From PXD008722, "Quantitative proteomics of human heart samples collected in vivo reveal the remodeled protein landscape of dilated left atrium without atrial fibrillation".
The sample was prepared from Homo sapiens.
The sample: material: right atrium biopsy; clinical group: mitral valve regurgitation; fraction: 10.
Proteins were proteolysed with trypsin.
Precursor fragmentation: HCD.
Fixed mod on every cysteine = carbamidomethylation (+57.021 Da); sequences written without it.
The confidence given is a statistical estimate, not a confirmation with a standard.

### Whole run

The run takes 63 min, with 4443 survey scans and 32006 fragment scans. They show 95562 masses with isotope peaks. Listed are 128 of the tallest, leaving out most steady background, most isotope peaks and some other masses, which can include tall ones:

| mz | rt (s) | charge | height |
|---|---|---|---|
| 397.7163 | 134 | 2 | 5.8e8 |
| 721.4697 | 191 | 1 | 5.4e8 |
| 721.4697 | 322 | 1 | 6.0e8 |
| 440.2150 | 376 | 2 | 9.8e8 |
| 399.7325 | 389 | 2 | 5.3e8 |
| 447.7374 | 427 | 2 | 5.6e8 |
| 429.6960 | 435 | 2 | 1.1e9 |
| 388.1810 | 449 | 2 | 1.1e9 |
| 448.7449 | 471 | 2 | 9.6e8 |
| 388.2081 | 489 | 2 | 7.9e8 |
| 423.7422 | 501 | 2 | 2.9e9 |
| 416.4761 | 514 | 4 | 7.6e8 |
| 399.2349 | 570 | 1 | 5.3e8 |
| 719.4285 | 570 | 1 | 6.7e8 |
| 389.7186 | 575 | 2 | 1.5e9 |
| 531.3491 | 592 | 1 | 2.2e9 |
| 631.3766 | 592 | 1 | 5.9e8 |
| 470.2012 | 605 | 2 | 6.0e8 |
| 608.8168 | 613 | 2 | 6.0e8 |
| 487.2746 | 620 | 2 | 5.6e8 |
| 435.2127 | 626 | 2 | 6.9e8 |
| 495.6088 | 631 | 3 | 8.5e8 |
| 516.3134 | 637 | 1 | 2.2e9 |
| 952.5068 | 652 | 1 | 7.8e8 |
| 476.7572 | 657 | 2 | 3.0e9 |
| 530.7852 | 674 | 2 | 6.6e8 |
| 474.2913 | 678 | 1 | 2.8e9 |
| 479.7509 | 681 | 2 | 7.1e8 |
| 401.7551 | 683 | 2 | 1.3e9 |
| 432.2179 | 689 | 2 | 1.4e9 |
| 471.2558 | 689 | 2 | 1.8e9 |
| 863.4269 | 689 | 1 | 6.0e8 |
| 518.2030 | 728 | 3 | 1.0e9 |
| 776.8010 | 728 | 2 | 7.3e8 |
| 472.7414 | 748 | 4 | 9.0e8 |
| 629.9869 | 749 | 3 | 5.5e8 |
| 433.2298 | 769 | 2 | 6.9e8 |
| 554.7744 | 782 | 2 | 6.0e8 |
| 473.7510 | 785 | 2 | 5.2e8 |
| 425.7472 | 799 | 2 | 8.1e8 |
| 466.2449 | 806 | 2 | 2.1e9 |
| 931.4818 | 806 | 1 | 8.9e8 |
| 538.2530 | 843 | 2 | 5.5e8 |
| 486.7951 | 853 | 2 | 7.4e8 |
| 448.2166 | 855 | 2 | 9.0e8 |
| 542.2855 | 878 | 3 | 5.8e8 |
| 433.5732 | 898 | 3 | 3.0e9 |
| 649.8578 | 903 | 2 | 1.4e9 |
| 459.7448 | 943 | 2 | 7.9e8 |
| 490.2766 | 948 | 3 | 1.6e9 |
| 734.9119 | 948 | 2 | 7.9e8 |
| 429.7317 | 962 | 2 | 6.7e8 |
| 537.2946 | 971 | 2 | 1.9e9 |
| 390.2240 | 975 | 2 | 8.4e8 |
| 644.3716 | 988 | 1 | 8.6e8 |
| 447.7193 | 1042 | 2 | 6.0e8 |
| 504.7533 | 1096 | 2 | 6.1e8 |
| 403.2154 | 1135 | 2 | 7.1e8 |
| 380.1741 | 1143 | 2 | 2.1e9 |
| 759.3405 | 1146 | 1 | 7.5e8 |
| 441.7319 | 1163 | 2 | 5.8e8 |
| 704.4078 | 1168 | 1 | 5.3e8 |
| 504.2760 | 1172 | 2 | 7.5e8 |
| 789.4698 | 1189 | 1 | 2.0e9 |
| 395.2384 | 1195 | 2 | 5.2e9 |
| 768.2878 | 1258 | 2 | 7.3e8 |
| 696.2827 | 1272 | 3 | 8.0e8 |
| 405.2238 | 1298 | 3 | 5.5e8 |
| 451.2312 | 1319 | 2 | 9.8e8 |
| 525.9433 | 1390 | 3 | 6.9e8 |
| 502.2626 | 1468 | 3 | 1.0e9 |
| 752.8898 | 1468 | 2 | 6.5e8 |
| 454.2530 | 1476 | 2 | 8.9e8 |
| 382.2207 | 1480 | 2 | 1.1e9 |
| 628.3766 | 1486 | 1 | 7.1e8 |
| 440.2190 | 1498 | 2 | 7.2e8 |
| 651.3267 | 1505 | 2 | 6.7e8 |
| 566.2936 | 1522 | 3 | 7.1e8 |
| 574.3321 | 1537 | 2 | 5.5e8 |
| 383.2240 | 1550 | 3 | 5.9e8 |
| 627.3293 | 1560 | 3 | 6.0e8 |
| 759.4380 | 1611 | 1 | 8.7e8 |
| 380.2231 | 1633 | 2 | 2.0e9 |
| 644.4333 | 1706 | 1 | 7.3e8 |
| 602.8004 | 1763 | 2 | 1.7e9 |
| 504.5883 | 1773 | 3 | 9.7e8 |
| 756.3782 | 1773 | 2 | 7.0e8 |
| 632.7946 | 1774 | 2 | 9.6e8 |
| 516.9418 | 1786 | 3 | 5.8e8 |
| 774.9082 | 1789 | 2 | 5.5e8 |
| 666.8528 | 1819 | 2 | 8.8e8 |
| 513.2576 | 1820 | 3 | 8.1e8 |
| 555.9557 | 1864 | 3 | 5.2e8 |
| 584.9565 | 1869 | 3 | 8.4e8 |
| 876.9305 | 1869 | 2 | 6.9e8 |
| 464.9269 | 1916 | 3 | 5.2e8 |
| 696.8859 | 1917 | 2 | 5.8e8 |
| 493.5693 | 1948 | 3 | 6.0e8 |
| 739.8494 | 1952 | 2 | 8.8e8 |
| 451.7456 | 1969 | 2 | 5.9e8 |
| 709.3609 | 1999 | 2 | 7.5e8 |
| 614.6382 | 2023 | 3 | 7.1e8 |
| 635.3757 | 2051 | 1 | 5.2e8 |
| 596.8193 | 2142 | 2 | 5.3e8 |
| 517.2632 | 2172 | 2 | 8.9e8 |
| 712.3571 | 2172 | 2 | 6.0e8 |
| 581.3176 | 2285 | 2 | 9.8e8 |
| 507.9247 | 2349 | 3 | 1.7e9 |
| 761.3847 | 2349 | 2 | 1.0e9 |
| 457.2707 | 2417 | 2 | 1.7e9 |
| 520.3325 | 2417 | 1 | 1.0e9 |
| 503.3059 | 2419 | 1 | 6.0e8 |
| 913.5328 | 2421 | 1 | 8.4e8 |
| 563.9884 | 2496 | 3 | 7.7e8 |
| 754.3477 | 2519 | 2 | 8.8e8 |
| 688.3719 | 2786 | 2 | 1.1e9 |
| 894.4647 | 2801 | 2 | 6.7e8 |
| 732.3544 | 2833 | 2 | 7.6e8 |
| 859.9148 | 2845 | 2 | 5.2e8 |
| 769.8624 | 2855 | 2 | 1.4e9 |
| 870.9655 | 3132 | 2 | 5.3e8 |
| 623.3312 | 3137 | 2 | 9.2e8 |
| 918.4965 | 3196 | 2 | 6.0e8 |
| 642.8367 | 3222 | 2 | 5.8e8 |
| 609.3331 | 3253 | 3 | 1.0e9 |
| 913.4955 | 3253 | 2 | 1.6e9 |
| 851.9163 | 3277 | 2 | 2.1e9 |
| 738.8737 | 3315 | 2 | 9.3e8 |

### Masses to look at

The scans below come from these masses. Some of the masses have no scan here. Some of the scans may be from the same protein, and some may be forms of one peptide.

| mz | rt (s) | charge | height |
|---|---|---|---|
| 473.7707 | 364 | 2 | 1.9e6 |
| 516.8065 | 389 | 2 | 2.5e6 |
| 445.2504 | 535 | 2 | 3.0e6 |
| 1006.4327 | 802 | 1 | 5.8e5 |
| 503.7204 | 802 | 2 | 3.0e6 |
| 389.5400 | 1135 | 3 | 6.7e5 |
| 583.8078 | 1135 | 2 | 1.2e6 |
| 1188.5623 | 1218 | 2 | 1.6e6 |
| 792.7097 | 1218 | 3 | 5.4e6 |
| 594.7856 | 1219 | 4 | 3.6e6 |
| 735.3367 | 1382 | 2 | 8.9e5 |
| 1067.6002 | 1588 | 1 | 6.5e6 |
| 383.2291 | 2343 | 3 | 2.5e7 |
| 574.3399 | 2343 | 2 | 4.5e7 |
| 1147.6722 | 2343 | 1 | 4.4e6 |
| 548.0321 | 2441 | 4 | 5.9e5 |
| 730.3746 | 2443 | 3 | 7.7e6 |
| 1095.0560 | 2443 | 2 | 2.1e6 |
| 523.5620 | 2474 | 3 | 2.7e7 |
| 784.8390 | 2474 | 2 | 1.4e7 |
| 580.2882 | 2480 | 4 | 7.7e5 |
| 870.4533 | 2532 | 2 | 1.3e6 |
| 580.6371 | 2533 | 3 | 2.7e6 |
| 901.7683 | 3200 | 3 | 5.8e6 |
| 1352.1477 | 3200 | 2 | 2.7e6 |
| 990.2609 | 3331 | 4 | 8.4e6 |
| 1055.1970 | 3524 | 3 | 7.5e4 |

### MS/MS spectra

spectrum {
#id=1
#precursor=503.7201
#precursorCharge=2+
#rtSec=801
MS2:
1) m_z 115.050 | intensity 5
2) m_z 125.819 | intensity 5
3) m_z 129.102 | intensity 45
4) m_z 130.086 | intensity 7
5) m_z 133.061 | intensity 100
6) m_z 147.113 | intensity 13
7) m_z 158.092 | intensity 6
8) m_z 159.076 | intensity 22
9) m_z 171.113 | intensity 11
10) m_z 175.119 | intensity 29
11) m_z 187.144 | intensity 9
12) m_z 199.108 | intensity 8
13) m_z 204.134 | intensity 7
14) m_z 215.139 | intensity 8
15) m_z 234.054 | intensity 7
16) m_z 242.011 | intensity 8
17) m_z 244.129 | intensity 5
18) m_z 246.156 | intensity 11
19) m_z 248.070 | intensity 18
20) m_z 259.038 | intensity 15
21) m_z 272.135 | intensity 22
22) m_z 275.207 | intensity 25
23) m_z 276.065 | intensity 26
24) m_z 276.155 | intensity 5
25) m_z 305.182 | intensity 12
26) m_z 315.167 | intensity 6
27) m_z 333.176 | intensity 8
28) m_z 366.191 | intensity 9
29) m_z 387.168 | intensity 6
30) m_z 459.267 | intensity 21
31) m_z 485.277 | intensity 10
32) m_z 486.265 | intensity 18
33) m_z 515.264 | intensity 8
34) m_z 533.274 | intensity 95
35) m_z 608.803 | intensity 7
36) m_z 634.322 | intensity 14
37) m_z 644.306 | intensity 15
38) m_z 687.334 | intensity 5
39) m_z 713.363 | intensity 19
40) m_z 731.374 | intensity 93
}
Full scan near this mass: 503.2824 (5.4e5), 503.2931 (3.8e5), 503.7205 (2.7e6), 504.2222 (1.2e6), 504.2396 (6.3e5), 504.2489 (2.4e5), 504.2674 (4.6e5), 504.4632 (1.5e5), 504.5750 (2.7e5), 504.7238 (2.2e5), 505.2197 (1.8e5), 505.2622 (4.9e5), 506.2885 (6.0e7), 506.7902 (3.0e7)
Peptide call: DCPTPMGTK (prob. 99%)
Source protein: Prostaglandin G/H synthase 1 (PTGS1, P23219)
Fragment assignments: y1-H2O = 129.102 | y1-NH3 = 130.086 | y1 = 147.113 | internal-GT = 159.076 | internal-PT-CO = 171.113 | internal-PT = 199.108 | a2 = 248.070 | b2 = 276.065 | y3 = 305.182 | y7++ = 366.191 | internal-TPMG = 387.168 | y5-H2O = 515.264 | y5 = 533.274 | y6 = 634.322 | y7-H2O = 713.363 | y7 = 731.374

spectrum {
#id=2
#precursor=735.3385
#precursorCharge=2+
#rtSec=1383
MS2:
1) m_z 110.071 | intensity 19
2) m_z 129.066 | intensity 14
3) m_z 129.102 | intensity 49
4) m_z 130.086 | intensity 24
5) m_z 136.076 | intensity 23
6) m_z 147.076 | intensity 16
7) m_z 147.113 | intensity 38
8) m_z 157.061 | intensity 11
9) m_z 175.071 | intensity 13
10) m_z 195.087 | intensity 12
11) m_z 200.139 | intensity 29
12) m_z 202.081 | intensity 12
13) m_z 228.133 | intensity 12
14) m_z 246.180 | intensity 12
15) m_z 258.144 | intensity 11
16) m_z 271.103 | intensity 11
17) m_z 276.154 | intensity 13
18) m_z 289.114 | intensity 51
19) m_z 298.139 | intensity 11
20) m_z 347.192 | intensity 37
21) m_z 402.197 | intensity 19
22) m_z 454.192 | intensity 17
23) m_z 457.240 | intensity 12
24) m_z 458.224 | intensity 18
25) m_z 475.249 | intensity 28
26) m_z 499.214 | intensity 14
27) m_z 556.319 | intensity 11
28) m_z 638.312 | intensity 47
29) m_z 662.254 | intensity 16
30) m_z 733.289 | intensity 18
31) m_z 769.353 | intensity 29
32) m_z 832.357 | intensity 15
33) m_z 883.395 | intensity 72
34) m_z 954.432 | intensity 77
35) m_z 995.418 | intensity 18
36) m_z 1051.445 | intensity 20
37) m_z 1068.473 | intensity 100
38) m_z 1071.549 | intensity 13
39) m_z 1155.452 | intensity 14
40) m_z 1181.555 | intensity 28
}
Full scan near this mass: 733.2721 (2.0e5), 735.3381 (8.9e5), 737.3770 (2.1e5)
Peptide call: SSNLNANMYQAEK (prob. 99%)
Source protein: Isoform 6 of Titin (TTN, Q8WZ42-6)
Fragment assignments: y1-H2O = 129.102 | y1-NH3 = 130.086 | imm. Y = 136.076 | a2 = 147.076 | y1 = 147.113 | b2-H2O = 157.061 | b2 = 175.071 | internal-NL-CO = 200.139 | internal-SN = 202.081 | internal-NL = 228.133 | y2-H2O = 258.144 | b3-H2O = 271.103 | y2 = 276.154 | b3 = 289.114 | y3 = 347.192 | b4 = 402.197 | y4-H2O = 457.240 | y4-NH3 = 458.224 | y4 = 475.249 | b5-NH3 = 499.214 | y5 = 638.312 | y6 = 769.353 | b8 = 832.357 | y7 = 883.395 | y8 = 954.432 | b9 = 995.418 | y9-NH3 = 1051.445 | y9 = 1068.473 | y10 = 1181.555

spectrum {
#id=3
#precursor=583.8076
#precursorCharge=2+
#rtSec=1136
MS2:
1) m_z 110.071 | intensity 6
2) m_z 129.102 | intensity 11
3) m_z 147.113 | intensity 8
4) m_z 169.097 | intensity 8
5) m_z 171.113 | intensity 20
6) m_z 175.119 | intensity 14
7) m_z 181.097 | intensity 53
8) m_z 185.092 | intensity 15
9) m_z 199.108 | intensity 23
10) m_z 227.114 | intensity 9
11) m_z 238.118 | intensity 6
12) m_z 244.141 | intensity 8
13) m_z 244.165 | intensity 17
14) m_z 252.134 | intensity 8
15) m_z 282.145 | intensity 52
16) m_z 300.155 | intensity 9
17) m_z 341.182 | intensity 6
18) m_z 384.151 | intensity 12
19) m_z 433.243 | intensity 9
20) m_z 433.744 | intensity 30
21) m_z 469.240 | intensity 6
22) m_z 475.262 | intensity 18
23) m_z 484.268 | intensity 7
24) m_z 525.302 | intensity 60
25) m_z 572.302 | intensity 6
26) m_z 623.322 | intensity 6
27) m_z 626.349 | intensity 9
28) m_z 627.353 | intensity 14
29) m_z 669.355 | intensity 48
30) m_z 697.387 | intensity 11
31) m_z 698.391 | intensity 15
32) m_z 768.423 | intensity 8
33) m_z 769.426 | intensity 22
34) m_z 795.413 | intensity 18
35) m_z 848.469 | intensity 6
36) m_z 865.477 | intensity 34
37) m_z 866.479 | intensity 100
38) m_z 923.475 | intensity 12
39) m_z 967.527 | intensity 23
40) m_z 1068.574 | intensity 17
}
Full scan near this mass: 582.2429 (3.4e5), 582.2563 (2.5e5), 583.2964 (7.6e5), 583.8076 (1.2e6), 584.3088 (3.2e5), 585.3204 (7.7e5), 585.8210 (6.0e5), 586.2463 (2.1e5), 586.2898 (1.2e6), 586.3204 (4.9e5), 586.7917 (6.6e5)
Peptide call: SRQPFFTQR (prob. 90%)
Source protein: Laminin subunit alpha-4 (LAMA4, Q16363)
Fragment assignments: y1 = 175.119 | b2-NH3 = 227.114 | b2 = 244.141 | b5-NH3++ = 300.155 | y6 = 795.413 | y7 = 923.475

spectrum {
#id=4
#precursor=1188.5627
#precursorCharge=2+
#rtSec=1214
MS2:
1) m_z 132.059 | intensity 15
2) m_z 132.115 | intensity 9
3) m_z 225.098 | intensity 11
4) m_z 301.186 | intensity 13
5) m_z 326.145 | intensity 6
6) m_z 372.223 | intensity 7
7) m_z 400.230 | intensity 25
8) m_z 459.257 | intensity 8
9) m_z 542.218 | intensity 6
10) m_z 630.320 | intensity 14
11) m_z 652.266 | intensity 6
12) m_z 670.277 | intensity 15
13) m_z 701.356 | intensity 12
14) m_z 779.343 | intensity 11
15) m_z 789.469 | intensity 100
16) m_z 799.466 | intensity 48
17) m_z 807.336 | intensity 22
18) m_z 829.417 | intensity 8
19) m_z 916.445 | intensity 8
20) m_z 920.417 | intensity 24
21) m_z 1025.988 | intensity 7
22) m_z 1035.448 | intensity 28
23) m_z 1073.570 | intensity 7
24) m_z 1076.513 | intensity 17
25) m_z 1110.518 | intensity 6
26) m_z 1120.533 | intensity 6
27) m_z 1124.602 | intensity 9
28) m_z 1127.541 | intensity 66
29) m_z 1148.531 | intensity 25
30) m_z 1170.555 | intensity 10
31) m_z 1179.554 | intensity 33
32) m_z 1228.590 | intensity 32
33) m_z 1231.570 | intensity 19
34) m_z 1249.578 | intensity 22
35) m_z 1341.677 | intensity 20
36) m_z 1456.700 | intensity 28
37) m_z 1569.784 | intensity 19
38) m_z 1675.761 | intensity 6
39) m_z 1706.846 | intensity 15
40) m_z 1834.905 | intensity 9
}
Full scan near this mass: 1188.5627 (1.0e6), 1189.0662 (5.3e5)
Peptide call: SHTSEGAHLDITPNSGAAGNSAGPK (prob. 99%)
Source protein: Protein NDRG1 (NDRG1, Q92597)
Fragment assignments: b2 = 225.098 | y3 = 301.186 | b3 = 326.145 | y4 = 372.223 | y5 = 459.257 | b5 = 542.218 | y7 = 630.320 | b7-H2O = 652.266 | b7 = 670.277 | y8 = 701.356 | a8 = 779.343 | b8 = 807.336 | y10 = 829.417 | y11 = 916.445 | b9 = 920.417 | y22++ = 1025.988 | b10 = 1035.448 | y23++ = 1076.513 | y13-NH3 = 1110.518 | a11 = 1120.533 | y13 = 1127.541 | b11 = 1148.531 | prec-H2O++ = 1179.554 | y14 = 1228.590 | b12-H2O = 1231.570 | b12 = 1249.578 | y15 = 1341.677 | y16 = 1456.700 | y17 = 1569.784 | b17 = 1675.761 | y18 = 1706.846 | y20 = 1834.905

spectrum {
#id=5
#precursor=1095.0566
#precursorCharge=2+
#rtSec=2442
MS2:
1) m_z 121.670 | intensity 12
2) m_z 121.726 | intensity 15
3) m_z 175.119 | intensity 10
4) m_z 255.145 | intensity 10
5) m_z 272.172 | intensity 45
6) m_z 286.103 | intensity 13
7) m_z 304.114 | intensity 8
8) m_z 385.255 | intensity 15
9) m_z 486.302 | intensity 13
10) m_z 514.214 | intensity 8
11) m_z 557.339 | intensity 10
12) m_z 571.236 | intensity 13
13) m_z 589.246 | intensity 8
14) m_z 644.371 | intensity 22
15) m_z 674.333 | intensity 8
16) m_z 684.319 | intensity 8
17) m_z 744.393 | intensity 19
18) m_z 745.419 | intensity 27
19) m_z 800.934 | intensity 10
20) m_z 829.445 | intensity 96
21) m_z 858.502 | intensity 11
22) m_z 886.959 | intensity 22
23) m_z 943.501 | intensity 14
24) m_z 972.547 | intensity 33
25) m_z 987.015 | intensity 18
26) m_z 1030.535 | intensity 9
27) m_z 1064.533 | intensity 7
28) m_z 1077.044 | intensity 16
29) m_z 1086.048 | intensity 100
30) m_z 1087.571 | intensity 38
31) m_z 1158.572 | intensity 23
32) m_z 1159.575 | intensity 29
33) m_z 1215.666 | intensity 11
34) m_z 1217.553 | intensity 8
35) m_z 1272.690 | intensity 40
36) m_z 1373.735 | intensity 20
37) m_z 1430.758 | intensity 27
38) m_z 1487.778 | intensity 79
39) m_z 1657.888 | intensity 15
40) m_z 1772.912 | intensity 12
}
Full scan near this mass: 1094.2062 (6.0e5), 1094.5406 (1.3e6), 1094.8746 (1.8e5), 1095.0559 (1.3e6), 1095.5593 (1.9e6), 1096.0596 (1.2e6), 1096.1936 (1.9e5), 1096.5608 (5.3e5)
Peptide call: ESSLDGLGGTGKDNLTSATLPR (prob. 99%)
Source protein: RelA-associated inhibitor (PPP1R13L, Q8WUF5)
Fragment assignments: y1 = 175.119 | y2-NH3 = 255.145 | y2 = 272.172 | b3-H2O = 286.103 | b3 = 304.114 | y3 = 385.255 | y4 = 486.302 | b5-H2O = 514.214 | y5 = 557.339 | b6-H2O = 571.236 | b6 = 589.246 | y6 = 644.371 | b7-H2O = 684.319 | y15++ = 744.393 | y7 = 745.419 | y16++ = 800.934 | y17++ = 829.445 | y8 = 858.502 | y18++ = 886.959 | y19++ = 943.501 | y9 = 972.547 | y20++ = 987.015 | y21++ = 1030.535 | prec-H2O++ = 1086.048 | y10 = 1087.571 | y11 = 1215.666 | b13 = 1217.553 | y12 = 1272.690 | y13 = 1373.735 | y14 = 1430.758 | y15 = 1487.778 | y17 = 1657.888 | y18 = 1772.912

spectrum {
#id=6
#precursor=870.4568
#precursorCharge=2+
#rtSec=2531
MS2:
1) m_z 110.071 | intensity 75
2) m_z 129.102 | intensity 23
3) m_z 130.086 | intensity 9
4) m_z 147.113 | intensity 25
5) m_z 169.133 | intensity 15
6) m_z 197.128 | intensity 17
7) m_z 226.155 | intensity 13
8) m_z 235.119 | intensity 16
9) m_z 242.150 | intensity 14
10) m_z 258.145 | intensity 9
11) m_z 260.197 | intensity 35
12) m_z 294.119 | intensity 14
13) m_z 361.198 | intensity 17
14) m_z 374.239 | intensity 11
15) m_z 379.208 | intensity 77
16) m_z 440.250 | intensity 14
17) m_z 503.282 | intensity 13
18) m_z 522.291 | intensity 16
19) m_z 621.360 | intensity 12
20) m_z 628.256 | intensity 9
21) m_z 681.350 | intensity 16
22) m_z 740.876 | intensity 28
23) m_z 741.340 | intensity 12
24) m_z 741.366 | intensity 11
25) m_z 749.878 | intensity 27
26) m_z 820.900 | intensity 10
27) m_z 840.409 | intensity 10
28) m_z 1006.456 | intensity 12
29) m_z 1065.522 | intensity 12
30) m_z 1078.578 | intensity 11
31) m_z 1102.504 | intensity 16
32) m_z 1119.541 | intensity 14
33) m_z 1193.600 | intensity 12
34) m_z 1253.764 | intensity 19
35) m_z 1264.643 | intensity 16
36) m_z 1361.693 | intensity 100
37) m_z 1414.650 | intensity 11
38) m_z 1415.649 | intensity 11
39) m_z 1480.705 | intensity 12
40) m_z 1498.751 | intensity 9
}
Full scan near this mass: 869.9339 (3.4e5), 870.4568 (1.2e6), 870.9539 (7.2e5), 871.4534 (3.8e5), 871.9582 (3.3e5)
Peptide call: IQHPADTENIVFDLK (prob. 90%)
Source protein: Isoform 6 of Titin (TTN, Q8WZ42-6)
Fragment assignments: imm. H = 110.071 | y1-H2O = 129.102 | y1-NH3 = 130.086 | y1 = 147.113 | internal-HP = 235.119 | b2 = 242.150 | y2 = 260.197 | b3-H2O = 361.198 | b3 = 379.208 | y4 = 522.291 | y5 = 621.360 | internal-PADTEN = 628.256 | y12++ = 681.350 | y13-H2O++ = 740.876 | y13-NH3++ = 741.366 | y13++ = 749.878 | b9 = 1006.456 | y9 = 1078.578 | b10 = 1119.541 | y10 = 1193.600 | y11 = 1264.643 | y12 = 1361.693 | b13 = 1480.705 | y13 = 1498.751

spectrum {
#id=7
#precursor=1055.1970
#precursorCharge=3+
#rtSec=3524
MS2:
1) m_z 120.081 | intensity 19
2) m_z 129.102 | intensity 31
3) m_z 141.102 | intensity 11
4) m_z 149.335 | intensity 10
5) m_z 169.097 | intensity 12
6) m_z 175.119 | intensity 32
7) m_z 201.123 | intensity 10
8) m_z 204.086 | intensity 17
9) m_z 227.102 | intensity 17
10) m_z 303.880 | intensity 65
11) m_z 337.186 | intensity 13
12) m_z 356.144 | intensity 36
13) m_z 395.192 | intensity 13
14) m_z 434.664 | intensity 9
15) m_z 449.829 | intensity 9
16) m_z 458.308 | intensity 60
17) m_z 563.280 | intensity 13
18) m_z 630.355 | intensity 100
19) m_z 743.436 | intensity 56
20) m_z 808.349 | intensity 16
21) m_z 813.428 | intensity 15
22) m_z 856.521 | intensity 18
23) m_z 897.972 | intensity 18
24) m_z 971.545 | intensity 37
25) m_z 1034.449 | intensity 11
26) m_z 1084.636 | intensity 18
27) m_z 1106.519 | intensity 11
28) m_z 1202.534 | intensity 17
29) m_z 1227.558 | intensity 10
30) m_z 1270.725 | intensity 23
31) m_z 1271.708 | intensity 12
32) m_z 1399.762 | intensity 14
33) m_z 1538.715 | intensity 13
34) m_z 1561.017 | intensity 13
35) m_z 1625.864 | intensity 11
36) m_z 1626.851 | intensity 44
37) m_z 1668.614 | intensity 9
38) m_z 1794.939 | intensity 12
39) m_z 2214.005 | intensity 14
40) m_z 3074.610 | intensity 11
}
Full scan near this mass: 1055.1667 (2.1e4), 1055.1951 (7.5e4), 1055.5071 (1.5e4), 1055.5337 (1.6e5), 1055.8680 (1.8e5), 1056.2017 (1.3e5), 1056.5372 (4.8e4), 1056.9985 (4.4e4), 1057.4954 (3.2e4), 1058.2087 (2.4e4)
Peptide call: EFLAAM[Oxidation]EPEPAPAPAPEEWLDILGN[Deamidated]GLLR (prob. 90%)
Source protein: Peptidyl-prolyl cis-trans isomerase FKBP8 (FKBP8, Q14318)
Fragment assignments: imm. F = 120.081 | internal-PA-CO = 141.102 | internal-PA = 169.097 | y1 = 175.119 | internal-EP = 227.102 | internal-PAPA = 337.186 | internal-EPE = 356.144 | internal-PEPA = 395.192 | y4 = 458.308 | internal-PEPAPA = 563.280 | y6 = 630.355 | y7 = 743.436 | b7 = 808.349 | y14++ = 813.428 | y8 = 856.521 | y9 = 971.545 | b9 = 1034.449 | y10 = 1084.636 | b11 = 1202.534 | y11 = 1270.725 | y12 = 1399.762 | b15 = 1538.715 | y14 = 1625.864

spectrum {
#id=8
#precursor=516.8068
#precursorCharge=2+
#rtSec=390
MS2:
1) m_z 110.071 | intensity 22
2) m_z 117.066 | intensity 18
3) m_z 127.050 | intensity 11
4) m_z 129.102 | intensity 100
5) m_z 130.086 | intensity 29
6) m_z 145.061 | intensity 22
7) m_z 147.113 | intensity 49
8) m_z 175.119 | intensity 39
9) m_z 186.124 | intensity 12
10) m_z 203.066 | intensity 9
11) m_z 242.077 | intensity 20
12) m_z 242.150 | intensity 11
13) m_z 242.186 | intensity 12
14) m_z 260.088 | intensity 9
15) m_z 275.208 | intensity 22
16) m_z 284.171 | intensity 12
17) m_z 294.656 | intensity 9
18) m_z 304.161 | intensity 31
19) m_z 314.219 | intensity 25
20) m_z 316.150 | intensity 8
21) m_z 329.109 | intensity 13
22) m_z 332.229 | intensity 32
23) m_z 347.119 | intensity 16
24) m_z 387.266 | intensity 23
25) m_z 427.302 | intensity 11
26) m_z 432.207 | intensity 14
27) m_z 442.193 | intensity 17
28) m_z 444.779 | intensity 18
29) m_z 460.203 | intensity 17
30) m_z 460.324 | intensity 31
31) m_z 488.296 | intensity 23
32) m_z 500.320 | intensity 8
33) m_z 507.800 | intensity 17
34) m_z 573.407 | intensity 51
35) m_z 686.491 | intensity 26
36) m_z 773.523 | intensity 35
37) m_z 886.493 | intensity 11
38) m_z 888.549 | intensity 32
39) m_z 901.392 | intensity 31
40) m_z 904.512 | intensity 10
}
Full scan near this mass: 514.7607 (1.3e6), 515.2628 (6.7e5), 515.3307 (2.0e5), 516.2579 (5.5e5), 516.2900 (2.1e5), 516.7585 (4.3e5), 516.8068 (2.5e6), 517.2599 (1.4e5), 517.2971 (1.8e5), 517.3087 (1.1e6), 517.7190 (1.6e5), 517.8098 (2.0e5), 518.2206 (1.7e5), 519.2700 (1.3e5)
Peptide call: GSDSLIKGKK (prob. 99%)
Source protein: Prohibitin-2 (PHB2, Q99623)
Fragment assignments: a2 = 117.066 | b2-H2O = 127.050 | y1-H2O = 129.102 | y1-NH3 = 130.086 | b2 = 145.061 | y1 = 147.113 | internal-KG = 186.124 | internal-SD = 203.066 | b3-H2O = 242.077 | internal-IK = 242.186 | b3 = 260.088 | y2 = 275.208 | y3-H2O = 314.219 | internal-DSL = 316.150 | b4-H2O = 329.109 | y3 = 332.229 | b4 = 347.119 | y7++ = 387.266 | internal-IKGK = 427.302 | a5 = 432.207 | b5-H2O = 442.193 | y8++ = 444.779 | b5 = 460.203 | y4 = 460.324 | y9++ = 488.296 | prec-H2O++ = 507.800 | y5 = 573.407 | y6 = 686.491 | y7 = 773.523 | b9 = 886.493 | y8 = 888.549

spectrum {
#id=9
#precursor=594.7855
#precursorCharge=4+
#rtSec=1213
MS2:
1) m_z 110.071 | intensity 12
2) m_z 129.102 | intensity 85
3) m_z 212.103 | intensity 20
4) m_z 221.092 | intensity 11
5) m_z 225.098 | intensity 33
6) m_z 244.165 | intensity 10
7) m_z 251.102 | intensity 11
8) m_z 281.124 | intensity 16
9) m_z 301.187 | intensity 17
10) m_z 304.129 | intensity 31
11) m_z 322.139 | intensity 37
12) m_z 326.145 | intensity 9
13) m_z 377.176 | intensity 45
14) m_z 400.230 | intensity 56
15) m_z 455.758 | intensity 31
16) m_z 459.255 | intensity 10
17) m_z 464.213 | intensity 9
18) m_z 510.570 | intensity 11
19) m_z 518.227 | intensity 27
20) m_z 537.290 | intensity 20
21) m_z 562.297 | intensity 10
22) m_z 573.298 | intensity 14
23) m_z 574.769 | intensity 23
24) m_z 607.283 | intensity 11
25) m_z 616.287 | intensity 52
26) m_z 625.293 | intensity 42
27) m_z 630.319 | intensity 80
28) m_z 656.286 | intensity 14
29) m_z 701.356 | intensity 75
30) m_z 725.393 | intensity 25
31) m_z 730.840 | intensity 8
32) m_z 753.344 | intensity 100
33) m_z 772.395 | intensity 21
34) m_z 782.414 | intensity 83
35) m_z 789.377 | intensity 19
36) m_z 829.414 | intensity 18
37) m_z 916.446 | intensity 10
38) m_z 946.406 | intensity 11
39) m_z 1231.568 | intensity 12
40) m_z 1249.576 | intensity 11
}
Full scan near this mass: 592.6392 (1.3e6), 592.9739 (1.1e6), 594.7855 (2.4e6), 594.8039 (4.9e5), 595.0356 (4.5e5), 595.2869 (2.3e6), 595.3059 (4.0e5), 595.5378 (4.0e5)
Same neutral mass as scan 4, at another charge and at about the same time. The peaks in common include that scan's b3, b12, y3, y5, y7, y8, y10 and y11.
Peptide call: SHTSEGAHLDITPNSGAAGNSAGPK (prob. 99%)
Source protein: Protein NDRG1 (NDRG1, Q92597)
Fragment assignments: imm. H = 110.071 | y1-H2O = 129.102 | internal-PN = 212.103 | b2 = 225.098 | y2 = 244.165 | y3 = 301.187 | b3 = 326.145 | y5 = 459.255 | b10++ = 518.227 | y6 = 573.298 | b11++ = 574.769 | b12-H2O++ = 616.287 | b12++ = 625.293 | y7 = 630.319 | y8 = 701.356 | b14++ = 730.840 | y9 = 772.395 | y10 = 829.414 | y11 = 916.446 | b12-H2O = 1231.568 | b12 = 1249.576
Another precursor seems to contribute: DYKGPLDPQR, charge 2, m/z 594.80; its peaks: y3 = 400.230 | b4 = 464.213 | y6 = 725.393 | y7 = 782.414 | b7 = 789.377

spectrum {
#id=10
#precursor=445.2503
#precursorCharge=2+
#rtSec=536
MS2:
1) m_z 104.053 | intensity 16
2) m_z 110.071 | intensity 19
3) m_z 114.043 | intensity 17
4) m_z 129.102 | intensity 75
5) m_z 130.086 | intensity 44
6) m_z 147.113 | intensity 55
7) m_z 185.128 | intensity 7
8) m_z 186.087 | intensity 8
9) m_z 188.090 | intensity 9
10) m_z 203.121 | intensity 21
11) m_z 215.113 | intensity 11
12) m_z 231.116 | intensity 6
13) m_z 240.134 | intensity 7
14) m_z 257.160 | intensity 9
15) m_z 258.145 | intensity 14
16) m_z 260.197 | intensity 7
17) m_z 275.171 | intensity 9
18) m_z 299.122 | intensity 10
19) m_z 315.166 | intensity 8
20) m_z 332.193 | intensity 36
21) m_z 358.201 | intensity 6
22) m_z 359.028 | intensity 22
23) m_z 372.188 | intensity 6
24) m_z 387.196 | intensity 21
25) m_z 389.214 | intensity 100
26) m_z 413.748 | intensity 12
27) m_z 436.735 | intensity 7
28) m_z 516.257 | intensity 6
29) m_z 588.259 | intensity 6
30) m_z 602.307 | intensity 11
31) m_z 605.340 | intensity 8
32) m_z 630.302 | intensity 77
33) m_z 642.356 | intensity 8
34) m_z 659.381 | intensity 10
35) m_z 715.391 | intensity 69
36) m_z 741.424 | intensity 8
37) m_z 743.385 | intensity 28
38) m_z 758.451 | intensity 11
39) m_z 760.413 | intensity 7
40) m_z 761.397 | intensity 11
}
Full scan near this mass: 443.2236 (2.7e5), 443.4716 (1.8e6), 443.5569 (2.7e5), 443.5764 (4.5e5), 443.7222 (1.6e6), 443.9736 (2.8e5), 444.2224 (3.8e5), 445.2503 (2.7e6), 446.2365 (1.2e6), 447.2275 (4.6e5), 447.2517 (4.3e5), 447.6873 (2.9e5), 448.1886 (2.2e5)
Peptide call: MVRENLK (prob. 99%)
Source protein: 1-acyl-sn-glycerol-3-phosphate acyltransferase beta (AGPAT2, O15120)
Fragment assignments: imm. M = 104.053 | y1-H2O = 129.102 | y1-NH3 = 130.086 | y1 = 147.113 | a2 = 203.121 | b2 = 231.116 | y2 = 260.197 | prec-NH3++ = 436.735 | b4 = 516.257 | a5 = 602.307 | b5 = 630.302 | y5-NH3 = 642.356 | y5 = 659.381 | a6 = 715.391 | y6-NH3 = 741.424 | b6 = 743.385 | y6 = 758.451

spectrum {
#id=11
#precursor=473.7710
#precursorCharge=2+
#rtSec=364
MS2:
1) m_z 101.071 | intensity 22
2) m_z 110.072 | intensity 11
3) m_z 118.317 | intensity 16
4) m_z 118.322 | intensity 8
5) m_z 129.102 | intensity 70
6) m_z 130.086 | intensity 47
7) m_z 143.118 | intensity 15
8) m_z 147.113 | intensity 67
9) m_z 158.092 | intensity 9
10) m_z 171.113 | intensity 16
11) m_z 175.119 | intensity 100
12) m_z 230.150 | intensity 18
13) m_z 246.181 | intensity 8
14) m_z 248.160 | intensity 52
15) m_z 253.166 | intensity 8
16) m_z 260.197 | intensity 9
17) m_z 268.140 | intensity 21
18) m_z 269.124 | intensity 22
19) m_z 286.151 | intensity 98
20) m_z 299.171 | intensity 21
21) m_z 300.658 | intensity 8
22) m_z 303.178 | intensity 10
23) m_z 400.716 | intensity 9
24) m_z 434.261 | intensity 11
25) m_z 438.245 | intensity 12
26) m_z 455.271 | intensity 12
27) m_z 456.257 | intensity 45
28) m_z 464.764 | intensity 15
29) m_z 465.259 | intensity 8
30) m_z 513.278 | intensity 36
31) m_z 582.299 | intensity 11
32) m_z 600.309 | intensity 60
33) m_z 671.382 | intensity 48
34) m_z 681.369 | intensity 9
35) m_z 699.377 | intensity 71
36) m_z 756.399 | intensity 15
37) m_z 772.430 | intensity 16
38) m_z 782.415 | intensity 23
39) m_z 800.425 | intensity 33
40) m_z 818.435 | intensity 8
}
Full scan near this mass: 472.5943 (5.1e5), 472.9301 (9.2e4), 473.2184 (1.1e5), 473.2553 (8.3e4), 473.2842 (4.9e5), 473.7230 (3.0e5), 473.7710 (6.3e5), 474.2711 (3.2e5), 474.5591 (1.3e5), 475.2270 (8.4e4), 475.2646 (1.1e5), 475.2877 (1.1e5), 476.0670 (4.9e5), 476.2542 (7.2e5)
Peptide call: IRQDSVTK (prob. 95%)
Source protein: Heat shock factor protein 1 (HSF1, Q00613)
Fragment assignments: imm. Q = 101.071 | y1-H2O = 129.102 | y1-NH3 = 130.086 | y1 = 147.113 | y2-H2O = 230.150 | y2 = 248.160 | b2-NH3 = 253.166 | b5++ = 300.658 | b7++ = 400.716 | y4 = 434.261 | prec-H2O++ = 464.764 | prec-NH3++ = 465.259 | b4 = 513.278 | b5-H2O = 582.299 | b5 = 600.309 | a6 = 671.382 | b6-H2O = 681.369 | b6 = 699.377 | a7 = 772.430 | b7-H2O = 782.415 | b7 = 800.425

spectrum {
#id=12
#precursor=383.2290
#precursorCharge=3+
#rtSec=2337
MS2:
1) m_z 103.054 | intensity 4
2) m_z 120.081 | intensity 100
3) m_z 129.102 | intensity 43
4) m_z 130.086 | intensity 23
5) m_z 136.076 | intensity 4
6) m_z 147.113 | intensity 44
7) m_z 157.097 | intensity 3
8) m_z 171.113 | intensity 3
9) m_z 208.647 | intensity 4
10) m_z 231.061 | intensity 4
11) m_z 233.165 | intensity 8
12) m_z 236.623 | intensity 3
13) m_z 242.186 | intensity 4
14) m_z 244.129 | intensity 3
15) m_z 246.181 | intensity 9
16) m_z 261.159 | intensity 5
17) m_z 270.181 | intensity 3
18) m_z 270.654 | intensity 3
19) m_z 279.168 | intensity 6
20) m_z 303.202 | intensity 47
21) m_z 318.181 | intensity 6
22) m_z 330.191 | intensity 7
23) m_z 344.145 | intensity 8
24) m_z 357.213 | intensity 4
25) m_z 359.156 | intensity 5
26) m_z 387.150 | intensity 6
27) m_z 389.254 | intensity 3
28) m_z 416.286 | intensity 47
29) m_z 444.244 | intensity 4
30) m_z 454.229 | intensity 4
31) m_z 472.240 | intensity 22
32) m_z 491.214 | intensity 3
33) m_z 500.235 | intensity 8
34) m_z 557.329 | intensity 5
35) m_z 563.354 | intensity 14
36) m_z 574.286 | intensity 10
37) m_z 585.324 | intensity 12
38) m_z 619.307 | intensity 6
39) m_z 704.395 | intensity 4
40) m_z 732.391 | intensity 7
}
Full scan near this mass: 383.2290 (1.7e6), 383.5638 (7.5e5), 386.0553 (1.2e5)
Peptide call: LKDDLFLGVK (prob. 99%)
Source protein: Histone-lysine N-methyltransferase SMYD1 (SMYD1, Q8NB12)
Fragment assignments: imm. F = 120.081 | y1-H2O = 129.102 | y1-NH3 = 130.086 | y1 = 147.113 | internal-GV = 157.097 | internal-LG = 171.113 | y4++ = 208.647 | internal-DD = 231.061 | internal-LF-CO = 233.165 | b4++ = 236.623 | b2 = 242.186 | internal-KD = 244.129 | y2 = 246.181 | internal-LF = 261.159 | internal-LGV = 270.181 | y3 = 303.202 | internal-FLG = 318.181 | internal-DDL = 344.145 | b3 = 357.213 | internal-KDD = 359.156 | y4 = 416.286 | a4 = 444.244 | b4-H2O = 454.229 | b4 = 472.240 | internal-DDLF = 491.214 | a5 = 557.329 | y5 = 563.354 | b5 = 585.324 | a6 = 704.395 | b6 = 732.391

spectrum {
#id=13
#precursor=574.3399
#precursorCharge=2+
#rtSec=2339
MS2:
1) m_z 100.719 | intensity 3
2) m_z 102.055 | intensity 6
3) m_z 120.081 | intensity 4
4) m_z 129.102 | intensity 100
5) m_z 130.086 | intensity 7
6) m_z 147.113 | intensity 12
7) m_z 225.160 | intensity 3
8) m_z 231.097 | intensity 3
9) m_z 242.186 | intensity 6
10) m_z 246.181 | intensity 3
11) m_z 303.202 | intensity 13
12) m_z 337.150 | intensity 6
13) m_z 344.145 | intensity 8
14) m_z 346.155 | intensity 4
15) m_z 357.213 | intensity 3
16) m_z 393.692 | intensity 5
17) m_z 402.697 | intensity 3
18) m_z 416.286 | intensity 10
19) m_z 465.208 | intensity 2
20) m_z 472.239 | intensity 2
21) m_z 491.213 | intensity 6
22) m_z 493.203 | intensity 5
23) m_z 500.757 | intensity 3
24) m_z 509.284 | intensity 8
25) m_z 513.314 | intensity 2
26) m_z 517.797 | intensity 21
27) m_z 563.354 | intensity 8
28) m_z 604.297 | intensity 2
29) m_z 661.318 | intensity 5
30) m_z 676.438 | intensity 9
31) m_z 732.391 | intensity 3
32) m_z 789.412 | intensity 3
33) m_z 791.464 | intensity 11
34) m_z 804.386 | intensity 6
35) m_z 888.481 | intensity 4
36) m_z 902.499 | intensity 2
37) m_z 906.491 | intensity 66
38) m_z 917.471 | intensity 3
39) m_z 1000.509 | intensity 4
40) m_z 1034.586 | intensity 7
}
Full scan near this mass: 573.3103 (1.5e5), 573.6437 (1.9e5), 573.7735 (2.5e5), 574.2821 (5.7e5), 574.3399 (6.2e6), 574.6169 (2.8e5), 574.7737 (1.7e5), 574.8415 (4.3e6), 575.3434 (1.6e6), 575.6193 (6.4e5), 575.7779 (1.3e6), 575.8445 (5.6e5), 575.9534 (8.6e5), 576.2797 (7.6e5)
Same neutral mass as scan 12, in a different charge state and at about the same time. Shared peaks include scan 12's b3, b4, b6, y1, y2, y3, y4 and y5.
Peptide call: LKDDLFLGVK (prob. 99%)
Source protein: Histone-lysine N-methyltransferase SMYD1 (SMYD1, Q8NB12)
Fragment assignments: imm. F = 120.081 | y1-H2O = 129.102 | y1-NH3 = 130.086 | y1 = 147.113 | b2-NH3 = 225.160 | b2 = 242.186 | y2 = 246.181 | y3 = 303.202 | internal-DDL = 344.145 | b3 = 357.213 | y4 = 416.286 | b4 = 472.239 | internal-DDLF = 491.213 | y9-NH3++ = 509.284 | y9++ = 517.797 | y5 = 563.354 | y6 = 676.438 | b6 = 732.391 | y7 = 791.464 | y8-H2O = 888.481 | b8 = 902.499 | y8 = 906.491 | y9 = 1034.586

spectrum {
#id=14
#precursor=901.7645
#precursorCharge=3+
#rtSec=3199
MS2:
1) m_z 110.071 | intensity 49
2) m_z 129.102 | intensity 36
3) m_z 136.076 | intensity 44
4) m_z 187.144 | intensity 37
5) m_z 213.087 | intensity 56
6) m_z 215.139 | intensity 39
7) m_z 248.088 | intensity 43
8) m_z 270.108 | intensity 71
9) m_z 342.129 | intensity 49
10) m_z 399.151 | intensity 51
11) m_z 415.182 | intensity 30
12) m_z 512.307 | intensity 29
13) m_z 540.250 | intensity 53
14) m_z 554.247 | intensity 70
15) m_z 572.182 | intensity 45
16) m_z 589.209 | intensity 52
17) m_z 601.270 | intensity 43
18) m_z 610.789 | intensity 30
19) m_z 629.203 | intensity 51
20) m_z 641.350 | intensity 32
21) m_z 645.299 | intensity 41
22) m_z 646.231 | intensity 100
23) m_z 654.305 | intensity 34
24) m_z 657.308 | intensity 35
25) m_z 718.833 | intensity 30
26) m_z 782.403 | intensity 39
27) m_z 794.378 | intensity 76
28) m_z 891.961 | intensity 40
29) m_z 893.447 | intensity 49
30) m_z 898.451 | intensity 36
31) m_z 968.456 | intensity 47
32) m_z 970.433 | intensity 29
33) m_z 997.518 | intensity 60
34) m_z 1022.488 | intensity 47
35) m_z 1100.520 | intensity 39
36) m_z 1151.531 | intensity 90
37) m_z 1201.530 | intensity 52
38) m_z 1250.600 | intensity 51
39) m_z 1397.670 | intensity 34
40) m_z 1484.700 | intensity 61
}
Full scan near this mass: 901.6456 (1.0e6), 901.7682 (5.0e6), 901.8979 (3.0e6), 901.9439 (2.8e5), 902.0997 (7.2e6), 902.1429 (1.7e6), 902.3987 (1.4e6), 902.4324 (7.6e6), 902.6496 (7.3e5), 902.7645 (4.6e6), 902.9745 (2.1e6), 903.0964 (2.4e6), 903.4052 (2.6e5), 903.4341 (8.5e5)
Peptide call: TPSLLEQEVKPSTELEYLGPDEND (prob. 90%)
Source protein: Solute carrier family 2, facilitated glucose transporter member 4 (SLC2A4, P14672)
Fragment assignments: imm. Y = 136.076 | y2 = 248.088 | internal-GPD = 270.108 | internal-PDE = 342.129 | internal-GPDE = 399.151 | internal-PSTE = 415.182 | b5 = 512.307 | y5-NH3 = 572.182 | y5 = 589.209 | y6-NH3 = 629.203 | b6 = 641.350 | y6 = 646.231 | internal-PSTELE = 657.308 | b8 = 898.451 | b9 = 997.518

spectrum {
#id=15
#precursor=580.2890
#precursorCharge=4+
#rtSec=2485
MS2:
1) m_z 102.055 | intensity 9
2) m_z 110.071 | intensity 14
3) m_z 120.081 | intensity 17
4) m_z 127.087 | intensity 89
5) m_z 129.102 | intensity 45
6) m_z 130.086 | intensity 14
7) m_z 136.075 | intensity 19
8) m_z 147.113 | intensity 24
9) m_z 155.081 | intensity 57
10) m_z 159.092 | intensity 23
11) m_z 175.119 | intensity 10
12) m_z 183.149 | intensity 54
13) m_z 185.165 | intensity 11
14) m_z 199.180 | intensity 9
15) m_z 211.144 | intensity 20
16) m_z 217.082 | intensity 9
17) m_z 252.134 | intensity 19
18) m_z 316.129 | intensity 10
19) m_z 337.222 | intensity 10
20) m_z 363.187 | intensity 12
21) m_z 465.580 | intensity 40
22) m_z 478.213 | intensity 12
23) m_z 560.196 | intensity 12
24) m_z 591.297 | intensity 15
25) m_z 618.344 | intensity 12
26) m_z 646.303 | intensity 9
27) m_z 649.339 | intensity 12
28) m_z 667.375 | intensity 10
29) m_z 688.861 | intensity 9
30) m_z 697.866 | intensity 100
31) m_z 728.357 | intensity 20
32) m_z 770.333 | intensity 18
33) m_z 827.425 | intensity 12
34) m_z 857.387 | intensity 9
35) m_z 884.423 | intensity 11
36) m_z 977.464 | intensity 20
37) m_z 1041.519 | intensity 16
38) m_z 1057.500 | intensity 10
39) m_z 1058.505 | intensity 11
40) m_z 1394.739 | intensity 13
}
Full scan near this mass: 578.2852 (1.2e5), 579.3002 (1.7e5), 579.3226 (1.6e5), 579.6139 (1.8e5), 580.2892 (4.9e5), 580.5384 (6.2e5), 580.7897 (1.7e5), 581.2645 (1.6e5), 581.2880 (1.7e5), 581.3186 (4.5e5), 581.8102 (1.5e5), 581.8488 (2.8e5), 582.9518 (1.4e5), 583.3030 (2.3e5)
Peptide call: GPPLWEEDPGAKDVVHLDSEK (prob. 99%)
Source protein: Protein disulfide-isomerase A5 (PDIA5, Q14554)
Fragment assignments: imm. E = 102.055 | imm. H = 110.071 | a2 = 127.087 | y1-H2O = 129.102 | y1-NH3 = 130.086 | y1 = 147.113 | b2 = 155.081 | imm. W = 159.092 | internal-PL-CO = 183.149 | internal-PL = 211.144 | internal-SE = 217.082 | b3 = 252.134 | internal-WE = 316.129 | y3 = 363.187 | y13+++ = 465.580 | y4 = 478.213 | internal-WEED = 560.196 | y5 = 591.297 | y12++ = 649.339 | y13-H2O++ = 688.861 | y13++ = 697.866 | y6 = 728.357 | internal-PLWEED = 770.333 | y7 = 827.425 | y16++ = 884.423 | y17++ = 977.464 | y9 = 1041.519

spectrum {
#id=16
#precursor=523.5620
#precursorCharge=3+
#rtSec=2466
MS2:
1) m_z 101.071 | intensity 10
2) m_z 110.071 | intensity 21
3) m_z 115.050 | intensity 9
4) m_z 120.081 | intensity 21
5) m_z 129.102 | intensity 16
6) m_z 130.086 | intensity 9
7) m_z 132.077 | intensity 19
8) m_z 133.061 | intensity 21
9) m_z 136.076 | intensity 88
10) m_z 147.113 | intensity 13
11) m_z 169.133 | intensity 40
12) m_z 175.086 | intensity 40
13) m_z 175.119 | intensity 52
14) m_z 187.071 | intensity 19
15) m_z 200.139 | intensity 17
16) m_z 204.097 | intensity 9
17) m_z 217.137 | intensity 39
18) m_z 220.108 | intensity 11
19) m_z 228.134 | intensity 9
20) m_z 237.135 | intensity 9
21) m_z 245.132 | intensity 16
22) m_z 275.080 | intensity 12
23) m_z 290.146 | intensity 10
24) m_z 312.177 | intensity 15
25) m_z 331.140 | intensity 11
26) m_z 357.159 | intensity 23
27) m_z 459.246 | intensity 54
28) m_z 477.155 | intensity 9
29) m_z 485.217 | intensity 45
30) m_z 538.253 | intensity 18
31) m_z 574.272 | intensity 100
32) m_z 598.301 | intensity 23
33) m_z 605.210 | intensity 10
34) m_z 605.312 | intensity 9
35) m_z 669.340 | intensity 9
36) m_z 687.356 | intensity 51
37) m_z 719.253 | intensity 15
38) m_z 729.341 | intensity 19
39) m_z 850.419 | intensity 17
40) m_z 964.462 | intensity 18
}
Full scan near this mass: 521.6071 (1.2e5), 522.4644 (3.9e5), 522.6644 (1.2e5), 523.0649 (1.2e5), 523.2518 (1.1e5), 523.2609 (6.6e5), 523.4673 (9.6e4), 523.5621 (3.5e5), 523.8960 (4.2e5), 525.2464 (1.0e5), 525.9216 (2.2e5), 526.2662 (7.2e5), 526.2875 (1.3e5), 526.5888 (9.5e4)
Peptide call: NCW[Oxidation]QNYLDFHR (prob. 90%)
Source protein: Cytochrome c oxidase subunit 6B1 (COX6B1, P14854)
Fragment assignments: imm. Q = 101.071 | imm. H = 110.071 | imm. F = 120.081 | imm. Y = 136.076 | y1 = 175.119 | b2 = 275.080 | y2 = 312.177 | internal-W[Oxidation]Q = 331.140 | y3 = 459.246 | b3 = 477.155 | y8-NH3++ = 538.253 | y4 = 574.272 | b4 = 605.210 | y5-H2O = 669.340 | y5 = 687.356 | b5 = 719.253 | y6 = 850.419 | y7 = 964.462

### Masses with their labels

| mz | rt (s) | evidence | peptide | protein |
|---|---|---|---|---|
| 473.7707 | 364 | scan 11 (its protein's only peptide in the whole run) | IRQDSVTK | HSF1 (rests on one peptide) |
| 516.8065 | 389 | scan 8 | GSDSLIKGKK | PHB2 |
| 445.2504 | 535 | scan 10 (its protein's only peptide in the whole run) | MVRENLK | AGPAT2 (rests on one peptide) |
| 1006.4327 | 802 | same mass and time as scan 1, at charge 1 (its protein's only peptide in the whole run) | DCPTPMGTK | PTGS1 (rests on one peptide) |
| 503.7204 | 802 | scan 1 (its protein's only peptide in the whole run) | DCPTPMGTK | PTGS1 (rests on one peptide) |
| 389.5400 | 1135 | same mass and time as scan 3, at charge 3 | SRQPFFTQR | LAMA4 |
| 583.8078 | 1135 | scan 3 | SRQPFFTQR | LAMA4 |
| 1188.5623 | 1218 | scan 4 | SHTSEGAHLDITPNSGAAGNSAGPK | NDRG1 |
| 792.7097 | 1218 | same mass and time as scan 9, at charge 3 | SHTSEGAHLDITPNSGAAGNSAGPK | NDRG1 |
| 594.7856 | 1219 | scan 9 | SHTSEGAHLDITPNSGAAGNSAGPK | NDRG1 |
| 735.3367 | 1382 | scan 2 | SSNLNANMYQAEK | TTN |
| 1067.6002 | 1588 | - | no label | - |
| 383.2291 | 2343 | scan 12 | LKDDLFLGVK | SMYD1 |
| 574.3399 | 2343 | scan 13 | LKDDLFLGVK | SMYD1 |
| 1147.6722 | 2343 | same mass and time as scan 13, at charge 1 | LKDDLFLGVK | SMYD1 |
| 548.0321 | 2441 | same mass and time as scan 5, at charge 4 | ESSLDGLGGTGKDNLTSATLPR | PPP1R13L |
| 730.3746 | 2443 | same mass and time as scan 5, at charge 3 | ESSLDGLGGTGKDNLTSATLPR | PPP1R13L |
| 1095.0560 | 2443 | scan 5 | ESSLDGLGGTGKDNLTSATLPR | PPP1R13L |
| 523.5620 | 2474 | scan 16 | NCW[Oxidation]QNYLDFHR | COX6B1 |
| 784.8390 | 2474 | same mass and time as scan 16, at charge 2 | NCW[Oxidation]QNYLDFHR | COX6B1 |
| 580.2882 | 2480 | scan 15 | GPPLWEEDPGAKDVVHLDSEK | PDIA5 |
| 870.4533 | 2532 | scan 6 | IQHPADTENIVFDLK | TTN |
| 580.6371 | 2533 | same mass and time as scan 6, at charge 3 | IQHPADTENIVFDLK | TTN |
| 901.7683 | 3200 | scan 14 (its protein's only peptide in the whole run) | TPSLLEQEVKPSTELEYLGPDEND | SLC2A4 (rests on one peptide) |
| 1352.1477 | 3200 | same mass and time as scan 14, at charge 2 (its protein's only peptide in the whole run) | TPSLLEQEVKPSTELEYLGPDEND | SLC2A4 (rests on one peptide) |
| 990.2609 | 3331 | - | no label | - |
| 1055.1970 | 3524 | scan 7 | EFLAAM[Oxidation]EPEPAPAPAPEEWLDILGN[Deamidated]GLLR | FKBP8 |

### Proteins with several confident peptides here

- Scans 2 and 6: 2 peptides of Isoform 6 of Titin (TTN, Q8WZ42-6). These scans cover residues 4504-4516 and 4605-4619 of its 5604 residues.